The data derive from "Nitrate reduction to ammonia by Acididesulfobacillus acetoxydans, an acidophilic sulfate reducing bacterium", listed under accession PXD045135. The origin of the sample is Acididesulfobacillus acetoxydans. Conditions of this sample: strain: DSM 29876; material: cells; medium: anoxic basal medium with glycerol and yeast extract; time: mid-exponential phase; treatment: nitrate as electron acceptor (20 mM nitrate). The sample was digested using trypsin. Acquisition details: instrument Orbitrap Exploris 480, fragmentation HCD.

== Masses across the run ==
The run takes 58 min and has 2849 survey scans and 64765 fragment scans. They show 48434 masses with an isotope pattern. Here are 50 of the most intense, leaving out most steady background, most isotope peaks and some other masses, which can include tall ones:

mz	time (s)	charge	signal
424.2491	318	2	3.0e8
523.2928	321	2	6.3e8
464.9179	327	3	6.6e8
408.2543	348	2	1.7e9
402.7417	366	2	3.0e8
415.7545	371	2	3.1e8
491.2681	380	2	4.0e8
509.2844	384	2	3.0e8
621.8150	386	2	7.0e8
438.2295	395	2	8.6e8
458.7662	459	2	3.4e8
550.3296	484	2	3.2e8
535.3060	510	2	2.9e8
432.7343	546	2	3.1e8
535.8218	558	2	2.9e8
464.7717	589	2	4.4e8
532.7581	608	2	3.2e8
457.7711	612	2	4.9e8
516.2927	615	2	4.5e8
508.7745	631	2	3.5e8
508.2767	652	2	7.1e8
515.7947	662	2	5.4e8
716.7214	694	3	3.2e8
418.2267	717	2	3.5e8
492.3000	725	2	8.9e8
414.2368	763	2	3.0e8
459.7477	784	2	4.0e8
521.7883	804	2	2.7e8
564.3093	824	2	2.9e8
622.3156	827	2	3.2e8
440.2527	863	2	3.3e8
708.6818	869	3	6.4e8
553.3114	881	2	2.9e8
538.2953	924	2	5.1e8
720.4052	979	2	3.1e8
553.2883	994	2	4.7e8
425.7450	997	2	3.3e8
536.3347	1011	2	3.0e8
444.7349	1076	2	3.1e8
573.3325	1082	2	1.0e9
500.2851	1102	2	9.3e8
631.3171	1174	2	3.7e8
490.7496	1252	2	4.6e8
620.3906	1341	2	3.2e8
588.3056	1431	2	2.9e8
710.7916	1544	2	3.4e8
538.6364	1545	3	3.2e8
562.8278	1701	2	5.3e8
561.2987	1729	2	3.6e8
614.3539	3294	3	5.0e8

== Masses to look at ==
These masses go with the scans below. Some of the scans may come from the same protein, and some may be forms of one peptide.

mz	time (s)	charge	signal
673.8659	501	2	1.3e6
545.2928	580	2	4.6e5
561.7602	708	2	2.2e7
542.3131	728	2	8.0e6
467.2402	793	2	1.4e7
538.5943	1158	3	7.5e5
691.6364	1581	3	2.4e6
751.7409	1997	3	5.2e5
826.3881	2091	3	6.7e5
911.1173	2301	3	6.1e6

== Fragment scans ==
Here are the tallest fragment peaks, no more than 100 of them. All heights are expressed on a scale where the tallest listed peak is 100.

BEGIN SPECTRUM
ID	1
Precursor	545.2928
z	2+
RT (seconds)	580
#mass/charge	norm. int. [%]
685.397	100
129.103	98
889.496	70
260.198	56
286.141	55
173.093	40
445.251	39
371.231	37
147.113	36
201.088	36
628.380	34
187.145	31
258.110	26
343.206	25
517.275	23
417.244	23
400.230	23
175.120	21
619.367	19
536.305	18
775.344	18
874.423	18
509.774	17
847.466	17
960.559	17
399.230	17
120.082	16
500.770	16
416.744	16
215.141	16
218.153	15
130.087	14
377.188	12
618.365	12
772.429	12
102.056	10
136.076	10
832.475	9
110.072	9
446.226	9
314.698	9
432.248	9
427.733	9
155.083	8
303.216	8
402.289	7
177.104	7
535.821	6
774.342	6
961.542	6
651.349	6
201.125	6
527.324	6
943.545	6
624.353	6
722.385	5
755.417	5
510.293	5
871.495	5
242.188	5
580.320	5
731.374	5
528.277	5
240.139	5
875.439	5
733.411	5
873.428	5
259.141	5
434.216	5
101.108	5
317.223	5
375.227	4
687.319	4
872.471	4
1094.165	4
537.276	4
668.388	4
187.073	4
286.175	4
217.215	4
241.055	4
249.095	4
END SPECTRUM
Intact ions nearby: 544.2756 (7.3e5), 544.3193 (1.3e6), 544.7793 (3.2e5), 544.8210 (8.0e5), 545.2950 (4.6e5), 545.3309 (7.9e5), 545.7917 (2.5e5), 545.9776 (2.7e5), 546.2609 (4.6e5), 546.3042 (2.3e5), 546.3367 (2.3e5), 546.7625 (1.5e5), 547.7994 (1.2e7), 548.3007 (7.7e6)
Potential peptides:
  AEGFGPEVKR (firm)
Assigned peaks:
y1+: 175.120
y2+: 303.216
y3+: 402.289
y5+: 628.380
y5++: 314.698
y6+: 685.397
y6++: 343.206
y7+: 832.475
y7++: 416.744
y8+: 889.496
y8++: 445.251
y9++: 509.774
b2+: 201.088
b3+: 258.110
y6-NH3+: 668.388
y8-H2O+: 871.495
y8-NH3+: 872.471
y9-H2O++: 500.770
a2+: 173.093
imm K: 101.108
imm E: 102.056
imm F: 120.082

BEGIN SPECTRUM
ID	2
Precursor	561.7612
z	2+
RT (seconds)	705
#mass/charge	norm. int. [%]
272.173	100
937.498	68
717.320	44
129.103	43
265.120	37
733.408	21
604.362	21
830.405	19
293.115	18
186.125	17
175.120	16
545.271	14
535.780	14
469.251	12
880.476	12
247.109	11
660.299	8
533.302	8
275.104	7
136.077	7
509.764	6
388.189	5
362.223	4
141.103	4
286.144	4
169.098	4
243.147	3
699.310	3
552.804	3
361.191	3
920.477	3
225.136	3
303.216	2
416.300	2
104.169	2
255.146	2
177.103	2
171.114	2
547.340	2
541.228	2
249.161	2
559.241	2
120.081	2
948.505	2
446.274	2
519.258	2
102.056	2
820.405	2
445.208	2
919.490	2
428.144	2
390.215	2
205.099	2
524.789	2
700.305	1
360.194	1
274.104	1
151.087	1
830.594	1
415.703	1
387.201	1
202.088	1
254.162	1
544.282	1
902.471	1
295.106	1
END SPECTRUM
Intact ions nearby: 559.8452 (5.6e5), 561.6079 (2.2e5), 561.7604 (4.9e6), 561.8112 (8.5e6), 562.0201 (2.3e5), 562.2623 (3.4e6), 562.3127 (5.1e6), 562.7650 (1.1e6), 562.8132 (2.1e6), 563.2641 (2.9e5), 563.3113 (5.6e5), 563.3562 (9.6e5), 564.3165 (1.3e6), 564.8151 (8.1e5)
Potential peptides:
  EYLGDGTDPR (firm)
Assigned peaks:
y1+: 175.120
y2+: 272.173
y3+: 387.201
y5+: 545.271
y6+: 660.299
y7+: 717.320
y8+: 830.405
y8++: 415.703
b2+: 293.115
y2-H2O+: 254.162
y2-NH3+: 255.146
y7-H2O+: 699.310
b2-H2O+: 275.104
b3-H2O+: 388.189
b4-H2O+: 445.208
a1+: 102.056
a2+: 265.120
internal LG: 171.114
internal DGT: 274.104
internal LGD: 286.144
imm Y: 136.077
Further peaks fit a co-eluting peptide: GKGFEGMIKR (2+, m/z 561.81): b2+ 186.125, b3+ 243.147, y2+ 303.216, b4+ 390.215, y3+ 416.300, b5+ 519.258, y4+ 547.340, y5+ 604.362, y6+ 733.408, b8+ 820.405, y7+ 880.476, y8+ 937.498, b9+ 948.505

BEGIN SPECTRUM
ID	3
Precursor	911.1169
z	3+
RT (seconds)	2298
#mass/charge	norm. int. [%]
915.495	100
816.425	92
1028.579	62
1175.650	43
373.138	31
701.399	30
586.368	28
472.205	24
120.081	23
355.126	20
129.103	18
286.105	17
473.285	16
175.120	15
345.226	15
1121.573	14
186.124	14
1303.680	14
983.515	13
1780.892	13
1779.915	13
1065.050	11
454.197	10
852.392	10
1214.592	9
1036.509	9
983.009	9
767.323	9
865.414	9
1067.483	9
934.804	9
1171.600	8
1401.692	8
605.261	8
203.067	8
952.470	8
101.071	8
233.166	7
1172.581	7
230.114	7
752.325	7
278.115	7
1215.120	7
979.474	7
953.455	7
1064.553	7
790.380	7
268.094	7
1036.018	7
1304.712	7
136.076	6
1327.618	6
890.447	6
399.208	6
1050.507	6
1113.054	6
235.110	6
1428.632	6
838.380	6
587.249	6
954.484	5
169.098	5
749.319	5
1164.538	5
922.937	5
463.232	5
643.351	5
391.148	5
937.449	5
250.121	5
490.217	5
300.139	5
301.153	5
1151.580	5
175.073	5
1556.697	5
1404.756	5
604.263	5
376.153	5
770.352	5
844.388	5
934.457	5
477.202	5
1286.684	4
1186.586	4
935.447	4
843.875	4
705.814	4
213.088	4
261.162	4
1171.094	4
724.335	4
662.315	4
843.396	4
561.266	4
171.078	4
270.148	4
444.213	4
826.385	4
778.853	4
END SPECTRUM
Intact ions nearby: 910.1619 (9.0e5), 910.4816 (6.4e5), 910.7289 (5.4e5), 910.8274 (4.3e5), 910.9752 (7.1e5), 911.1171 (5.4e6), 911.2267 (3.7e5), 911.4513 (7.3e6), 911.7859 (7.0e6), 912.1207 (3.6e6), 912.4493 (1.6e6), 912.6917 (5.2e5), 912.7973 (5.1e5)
Potential peptides:
  DSTSVNYGKPDYTQFLVDDIQGLR (firm)
Assigned peaks:
y1+: 175.120
y3+: 345.226
y4+: 473.285
y5+: 586.368
y6+: 701.399
y7+: 816.425
y8+: 915.495
y9+: 1028.579
y10+: 1175.650
y12+: 1404.756
y15+: 1779.915
y15++: 890.447
y17++: 983.009
y18++: 1064.553
y19++: 1121.573
y20++: 1171.094
b2+: 203.067
b4+: 391.148
b5+: 490.217
b6+: 604.263
b7+: 767.323
b11+: 1164.538
b13+: 1428.632
b14+: 1556.697
b14++: 778.853
b15++: 852.392
y11-NH3+: 1286.684
y11-H2O++: 643.351
y19-NH3++: 1113.054
b3-H2O+: 286.105
b4-H2O+: 373.138
b5-H2O+: 472.205
b7-H2O+: 749.319
b13-H2O++: 705.814
b15-NH3++: 843.875
a2+: 175.073
internal GK: 186.124
internal PD: 213.088
internal TQ: 230.114
internal FL-CO: 233.166
internal NY-CO: 250.121
internal FL: 261.162
internal NY: 278.115
internal SVN: 301.153
internal PDY: 376.153
internal NYGK: 463.232
internal PDYT: 477.202
internal PDYTQ: 605.261
internal PDYTQF: 752.325
imm Q: 101.071
imm F: 120.081
imm Y: 136.076
y17++ isotope: 983.515
y18++ isotope: 1065.050
y20++ isotope: 1171.600

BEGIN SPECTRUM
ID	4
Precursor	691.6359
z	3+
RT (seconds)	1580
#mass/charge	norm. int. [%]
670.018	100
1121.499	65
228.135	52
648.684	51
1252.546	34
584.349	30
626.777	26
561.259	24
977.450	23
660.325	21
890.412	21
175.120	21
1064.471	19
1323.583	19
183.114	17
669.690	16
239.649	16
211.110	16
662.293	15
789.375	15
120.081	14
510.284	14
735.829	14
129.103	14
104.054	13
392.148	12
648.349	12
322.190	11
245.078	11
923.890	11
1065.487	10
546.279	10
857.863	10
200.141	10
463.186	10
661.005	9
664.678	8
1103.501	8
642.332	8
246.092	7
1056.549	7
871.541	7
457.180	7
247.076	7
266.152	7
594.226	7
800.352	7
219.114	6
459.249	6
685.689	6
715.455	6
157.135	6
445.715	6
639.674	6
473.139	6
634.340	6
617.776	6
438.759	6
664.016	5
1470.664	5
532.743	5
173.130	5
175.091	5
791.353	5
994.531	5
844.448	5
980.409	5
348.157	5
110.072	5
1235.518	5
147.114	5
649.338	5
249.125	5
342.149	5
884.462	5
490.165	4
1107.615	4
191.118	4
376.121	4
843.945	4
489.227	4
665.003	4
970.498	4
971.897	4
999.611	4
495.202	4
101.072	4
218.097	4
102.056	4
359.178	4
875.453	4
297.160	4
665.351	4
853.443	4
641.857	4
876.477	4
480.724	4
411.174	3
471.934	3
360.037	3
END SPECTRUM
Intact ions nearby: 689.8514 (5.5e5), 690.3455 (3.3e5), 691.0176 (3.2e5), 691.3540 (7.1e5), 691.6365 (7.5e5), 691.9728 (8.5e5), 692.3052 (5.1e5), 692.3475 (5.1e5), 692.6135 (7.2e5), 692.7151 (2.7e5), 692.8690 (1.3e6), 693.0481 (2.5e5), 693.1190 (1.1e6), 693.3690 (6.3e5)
Potential peptides:
  LNMDEFAMGSSTENSHFR (firm)
Assigned peaks:
y1+: 175.120
y2+: 322.190
y3+: 459.249
y4+: 546.279
y5+: 660.325
y6+: 789.375
y7+: 890.412
y7++: 445.715
y8+: 977.450
y8++: 489.227
y9+: 1064.471
y9++: 532.743
y10+: 1121.499
y10++: 561.259
y11+: 1252.546
y11++: 626.777
y12+: 1323.583
y12++: 662.293
y13+: 1470.664
y13++: 735.829
y14++: 800.352
y15++: 857.863
y17++: 980.409
b2+: 228.135
b3+: 359.178
y10-H2O+: 1103.501
y11-NH3+: 1235.518
y11-H2O++: 617.776
y14-H2O++: 791.353
y17-NH3++: 971.897
b2-NH3+: 211.110
b3-NH3+: 342.149
b4-NH3+: 457.180
a2+: 200.141
internal FA-CO: 191.118
internal NM-CO: 218.097
internal FA: 219.114
internal DE: 245.078
internal NM: 246.092
internal MD: 247.076
internal EFA: 348.157
internal MDE: 376.121
internal DEF: 392.148
internal DEFA: 463.186
internal NMDE: 490.165
imm E: 102.056
imm M: 104.054
imm H: 110.072
imm F: 120.081

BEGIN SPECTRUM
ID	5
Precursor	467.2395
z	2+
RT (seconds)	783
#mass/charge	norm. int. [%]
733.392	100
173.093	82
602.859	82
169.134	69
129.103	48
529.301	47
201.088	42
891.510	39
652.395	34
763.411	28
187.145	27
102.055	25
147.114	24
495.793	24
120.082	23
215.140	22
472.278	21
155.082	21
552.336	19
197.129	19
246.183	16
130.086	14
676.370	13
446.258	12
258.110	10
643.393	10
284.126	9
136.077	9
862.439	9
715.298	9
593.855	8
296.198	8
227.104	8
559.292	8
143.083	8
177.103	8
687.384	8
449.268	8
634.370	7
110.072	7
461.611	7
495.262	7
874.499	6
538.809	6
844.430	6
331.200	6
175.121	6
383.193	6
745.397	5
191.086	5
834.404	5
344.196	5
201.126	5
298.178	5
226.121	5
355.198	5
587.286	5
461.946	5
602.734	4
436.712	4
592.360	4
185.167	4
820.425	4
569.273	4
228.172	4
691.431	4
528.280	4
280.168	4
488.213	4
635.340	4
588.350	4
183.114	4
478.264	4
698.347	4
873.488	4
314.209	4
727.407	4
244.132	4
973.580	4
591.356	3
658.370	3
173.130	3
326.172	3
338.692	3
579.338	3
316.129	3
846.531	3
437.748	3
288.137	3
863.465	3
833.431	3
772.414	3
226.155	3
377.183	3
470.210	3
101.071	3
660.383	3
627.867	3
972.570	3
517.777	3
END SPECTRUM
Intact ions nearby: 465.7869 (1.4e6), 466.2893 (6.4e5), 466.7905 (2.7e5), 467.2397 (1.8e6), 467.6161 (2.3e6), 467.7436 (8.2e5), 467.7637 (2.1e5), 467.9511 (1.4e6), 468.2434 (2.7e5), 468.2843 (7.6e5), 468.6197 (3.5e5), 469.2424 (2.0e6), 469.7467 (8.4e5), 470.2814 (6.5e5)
Against scan 1, the neutral mass is about 156.11 Da lighter. Shared peaks include that scan's b2+ and b3+. Shifted by that mass: that scan's y2+ to 147.114 (y1+ here), y3+ to 246.183 (y2+ here), y5+ to 472.278 (y4+ here), y6+ to 529.301 (y5+ here), y7+ to 676.370 (y6+ here).
Potential peptides:
  AEGFGPEVK (firm)
Assigned peaks:
y1+: 147.114
y2+: 246.183
y4+: 472.278
y5+: 529.301
y6+: 676.370
y6++: 338.692
y7+: 733.392
y8+: 862.439
b2+: 201.088
b3+: 258.110
y1-H2O+: 129.103
y1-NH3+: 130.086
y2-H2O+: 228.172
y8-H2O+: 844.430
a2+: 173.093
internal GPE: 284.126
internal PEV: 326.172
internal GPEV: 383.193
imm E: 102.055
imm F: 120.082
Further peaks fit a co-eluting peptide: PVTLVKERFPSK (3+, m/z 467.62): b2+ 197.129, b3+ 298.178, y3+ 331.200, y5+ 634.370, y6+ 763.411, y7+ 891.510

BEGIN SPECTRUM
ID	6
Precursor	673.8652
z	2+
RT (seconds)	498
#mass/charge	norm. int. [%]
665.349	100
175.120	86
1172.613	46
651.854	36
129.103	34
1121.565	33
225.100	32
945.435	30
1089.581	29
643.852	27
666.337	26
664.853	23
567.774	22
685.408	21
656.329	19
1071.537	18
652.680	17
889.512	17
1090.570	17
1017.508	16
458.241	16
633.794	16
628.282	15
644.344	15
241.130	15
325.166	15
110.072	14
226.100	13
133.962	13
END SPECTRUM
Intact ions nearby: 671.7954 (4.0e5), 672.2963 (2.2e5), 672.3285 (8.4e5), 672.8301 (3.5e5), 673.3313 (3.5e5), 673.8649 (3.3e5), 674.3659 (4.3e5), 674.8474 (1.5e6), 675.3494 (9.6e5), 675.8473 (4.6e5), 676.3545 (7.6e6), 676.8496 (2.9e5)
Compared with scan 1, the neutral mass is about 257.14 Da heavier. The peaks in common include scan 1's y1+, y6+ and y8+. Shifted by that mass: scan 1's b2+ to 458.241 (b4+ here).
Potential peptides:
  TRAEGFGPEVKR (fair)
Assigned peaks:
y1+: 175.120
y6+: 685.408
y8+: 889.512
y10+: 1089.581
b4+: 458.241
b9+: 945.435
b11+: 1172.613
b2-NH3+: 241.130
p-H2O++: 664.853
p-NH3++: 665.349

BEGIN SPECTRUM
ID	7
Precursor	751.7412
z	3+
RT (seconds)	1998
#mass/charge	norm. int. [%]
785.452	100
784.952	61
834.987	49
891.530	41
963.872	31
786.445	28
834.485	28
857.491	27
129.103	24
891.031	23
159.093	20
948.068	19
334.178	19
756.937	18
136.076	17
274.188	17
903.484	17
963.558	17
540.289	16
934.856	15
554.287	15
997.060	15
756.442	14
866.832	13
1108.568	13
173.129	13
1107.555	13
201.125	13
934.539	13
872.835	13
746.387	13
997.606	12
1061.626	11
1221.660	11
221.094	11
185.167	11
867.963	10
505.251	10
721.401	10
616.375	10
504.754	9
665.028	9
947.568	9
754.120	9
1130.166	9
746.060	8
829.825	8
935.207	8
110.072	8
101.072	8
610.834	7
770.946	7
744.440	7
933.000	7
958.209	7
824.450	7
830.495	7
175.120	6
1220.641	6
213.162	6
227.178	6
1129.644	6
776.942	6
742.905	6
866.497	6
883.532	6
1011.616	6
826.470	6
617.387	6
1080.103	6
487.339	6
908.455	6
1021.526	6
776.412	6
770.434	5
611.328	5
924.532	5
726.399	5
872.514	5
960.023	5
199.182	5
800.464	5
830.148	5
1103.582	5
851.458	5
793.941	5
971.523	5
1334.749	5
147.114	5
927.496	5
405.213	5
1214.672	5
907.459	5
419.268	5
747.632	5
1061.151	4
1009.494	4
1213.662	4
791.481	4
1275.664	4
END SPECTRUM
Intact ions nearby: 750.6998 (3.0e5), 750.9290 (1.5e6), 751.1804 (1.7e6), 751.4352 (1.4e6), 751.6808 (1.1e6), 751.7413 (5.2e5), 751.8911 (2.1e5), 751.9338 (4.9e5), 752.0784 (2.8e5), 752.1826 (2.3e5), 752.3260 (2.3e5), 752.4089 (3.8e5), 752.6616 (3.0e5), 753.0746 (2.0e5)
Potential peptides:
  YGLIAYASSLDQIGPVSKDVR isolated at M+1 (good)
Assigned peaks:
y1+: 175.120
y2+: 274.188
y7+: 800.464
y8+: 857.491
y11+: 1213.662
y16++: 867.963
y17++: 903.484
y18++: 960.023
b2+: 221.094
b3+: 334.178
b9-H2O+: 908.455
imm Q: 101.072
imm Y: 136.076
y11+ isotope: 1214.672

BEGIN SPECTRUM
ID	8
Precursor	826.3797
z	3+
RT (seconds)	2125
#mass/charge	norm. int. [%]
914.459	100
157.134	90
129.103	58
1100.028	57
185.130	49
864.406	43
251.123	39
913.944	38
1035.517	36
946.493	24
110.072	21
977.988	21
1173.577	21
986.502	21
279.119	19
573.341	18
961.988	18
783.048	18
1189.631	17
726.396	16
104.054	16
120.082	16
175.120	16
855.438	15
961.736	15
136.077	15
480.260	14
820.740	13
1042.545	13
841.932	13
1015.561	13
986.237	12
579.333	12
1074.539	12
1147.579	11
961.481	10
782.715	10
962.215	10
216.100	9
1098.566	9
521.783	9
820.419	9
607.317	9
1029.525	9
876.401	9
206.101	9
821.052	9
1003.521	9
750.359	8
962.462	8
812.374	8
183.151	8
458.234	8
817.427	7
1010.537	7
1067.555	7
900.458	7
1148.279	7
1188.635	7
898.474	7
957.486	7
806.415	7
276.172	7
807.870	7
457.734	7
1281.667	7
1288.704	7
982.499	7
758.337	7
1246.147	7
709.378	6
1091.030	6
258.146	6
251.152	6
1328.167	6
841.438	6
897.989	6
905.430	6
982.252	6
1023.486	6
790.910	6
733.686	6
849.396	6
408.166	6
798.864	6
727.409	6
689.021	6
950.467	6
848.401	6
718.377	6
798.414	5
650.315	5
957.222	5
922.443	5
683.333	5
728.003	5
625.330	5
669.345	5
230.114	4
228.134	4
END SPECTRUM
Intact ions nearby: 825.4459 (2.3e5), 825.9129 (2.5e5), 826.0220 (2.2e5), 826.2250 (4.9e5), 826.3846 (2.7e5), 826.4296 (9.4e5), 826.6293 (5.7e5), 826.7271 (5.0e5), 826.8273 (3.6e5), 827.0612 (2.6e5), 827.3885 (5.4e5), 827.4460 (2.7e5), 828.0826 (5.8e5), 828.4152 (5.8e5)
Compared with scan 4, the neutral mass is about 404.23 Da heavier. Shared peaks include that scan's b2+ and y1+. Shifted by that mass, divided by the ion's charge: that scan's y12++ to 864.406 (y15++ here).
Potential peptides:
  LNMDEFAMGSSTENSHFRFTR (good)
Assigned peaks:
y1+: 175.120
y2+: 276.172
y4+: 579.333
y5+: 726.396
y15++: 864.406
b2+: 228.134
y5-NH3+: 709.378
imm M: 104.054
imm H: 110.072
imm F: 120.082

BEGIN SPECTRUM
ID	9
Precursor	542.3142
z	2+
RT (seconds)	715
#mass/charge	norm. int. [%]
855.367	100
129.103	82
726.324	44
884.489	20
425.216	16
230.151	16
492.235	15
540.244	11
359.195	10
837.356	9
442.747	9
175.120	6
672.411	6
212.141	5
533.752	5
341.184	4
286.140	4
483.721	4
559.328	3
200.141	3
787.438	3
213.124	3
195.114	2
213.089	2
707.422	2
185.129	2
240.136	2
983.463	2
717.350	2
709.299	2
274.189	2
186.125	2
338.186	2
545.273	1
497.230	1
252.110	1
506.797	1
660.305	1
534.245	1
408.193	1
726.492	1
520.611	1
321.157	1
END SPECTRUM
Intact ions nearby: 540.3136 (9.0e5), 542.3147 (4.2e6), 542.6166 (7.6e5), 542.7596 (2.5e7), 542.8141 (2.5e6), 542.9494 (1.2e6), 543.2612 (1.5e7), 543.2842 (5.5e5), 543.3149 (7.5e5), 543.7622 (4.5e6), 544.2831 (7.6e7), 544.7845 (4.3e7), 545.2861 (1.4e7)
Potential peptides:
  AKPDLGVEVR (good)
Assigned peaks:
y1+: 175.120
y2+: 274.189
y5+: 559.328
y6+: 672.411
y7+: 787.438
y8+: 884.489
y8++: 442.747
y9++: 506.797
b2+: 200.141
Further peaks fit a co-eluting peptide: TKEWDSYR (2+, m/z 542.76): b2+ 230.151, y2+ 338.186, b3+ 359.195, y3+ 425.216, y4+ 540.244, b4+ 545.273, b5+ 660.305, y5+ 726.324, y6+ 855.367, y7+ 983.463

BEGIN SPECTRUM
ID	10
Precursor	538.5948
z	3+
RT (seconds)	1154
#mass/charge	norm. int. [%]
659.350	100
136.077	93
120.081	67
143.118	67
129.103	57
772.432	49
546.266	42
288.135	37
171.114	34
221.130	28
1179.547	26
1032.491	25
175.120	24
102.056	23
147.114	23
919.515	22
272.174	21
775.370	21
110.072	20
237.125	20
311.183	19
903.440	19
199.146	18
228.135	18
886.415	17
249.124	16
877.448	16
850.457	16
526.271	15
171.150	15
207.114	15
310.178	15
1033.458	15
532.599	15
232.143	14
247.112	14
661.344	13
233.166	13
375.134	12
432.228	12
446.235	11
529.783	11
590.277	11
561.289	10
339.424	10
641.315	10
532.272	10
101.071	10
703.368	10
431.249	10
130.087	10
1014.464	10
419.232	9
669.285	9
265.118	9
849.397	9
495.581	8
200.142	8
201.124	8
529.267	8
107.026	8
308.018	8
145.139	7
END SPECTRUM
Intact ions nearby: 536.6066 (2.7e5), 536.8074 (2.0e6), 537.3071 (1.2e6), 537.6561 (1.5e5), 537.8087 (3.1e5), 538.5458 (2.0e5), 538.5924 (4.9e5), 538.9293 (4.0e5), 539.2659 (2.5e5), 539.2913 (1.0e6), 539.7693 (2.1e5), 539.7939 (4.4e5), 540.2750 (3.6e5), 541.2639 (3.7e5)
Potential peptides:
  VAYTFEQNTEFHK (firm)
Assigned peaks:
y1+: 147.114
y3+: 431.249
y5+: 661.344
y6+: 775.370
y7+: 903.440
y8+: 1032.491
y9+: 1179.547
y9++: 590.277
b2+: 171.114
y1-H2O+: 129.103
y1-NH3+: 130.087
y7-NH3+: 886.415
y8-H2O+: 1014.464
a2+: 143.118
p-H2O+++: 532.599
imm Q: 101.071
imm E: 102.056
imm H: 110.072
imm F: 120.081
imm Y: 136.077
Further peaks fit a co-eluting peptide: GTFIINGAER (2+, m/z 539.29): y1+ 175.120, b4+ 419.232, y5+ 546.266, y6+ 659.350, y7+ 772.432

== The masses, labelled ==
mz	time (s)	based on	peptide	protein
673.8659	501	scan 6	TRAEGFGPEVKR (uncertain)	gatA, if the peptide is right
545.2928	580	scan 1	AEGFGPEVKR	gatA
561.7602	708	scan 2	EYLGDGTDPR	gatA
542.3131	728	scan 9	AKPDLGVEVR	gatA
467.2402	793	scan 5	AEGFGPEVK	gatA
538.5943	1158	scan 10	VAYTFEQNTEFHK	gatA
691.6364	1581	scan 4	LNMDEFAMGSSTENSHFR	gatA
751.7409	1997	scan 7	YGLIAYASSLDQIGPVSKDVR isolated at M+1	gatA
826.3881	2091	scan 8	LNMDEFAMGSSTENSHFRFTR	gatA
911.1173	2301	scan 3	DSTSVNYGKPDYTQFLVDDIQGLR	gatA

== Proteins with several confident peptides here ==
- Scans 1, 2, 3, 4, 5, 7, 8, 9 and 10: 9 peptides of Glutamyl-tRNA(Gln) amidotransferase subunit A (gatA, A0A8S0Y3T6). These scans cover residues 122-142, 201-221, 237-260, 266-275, 348-357 and 468-490 of its 496 residues. Scan 6 may belong here too.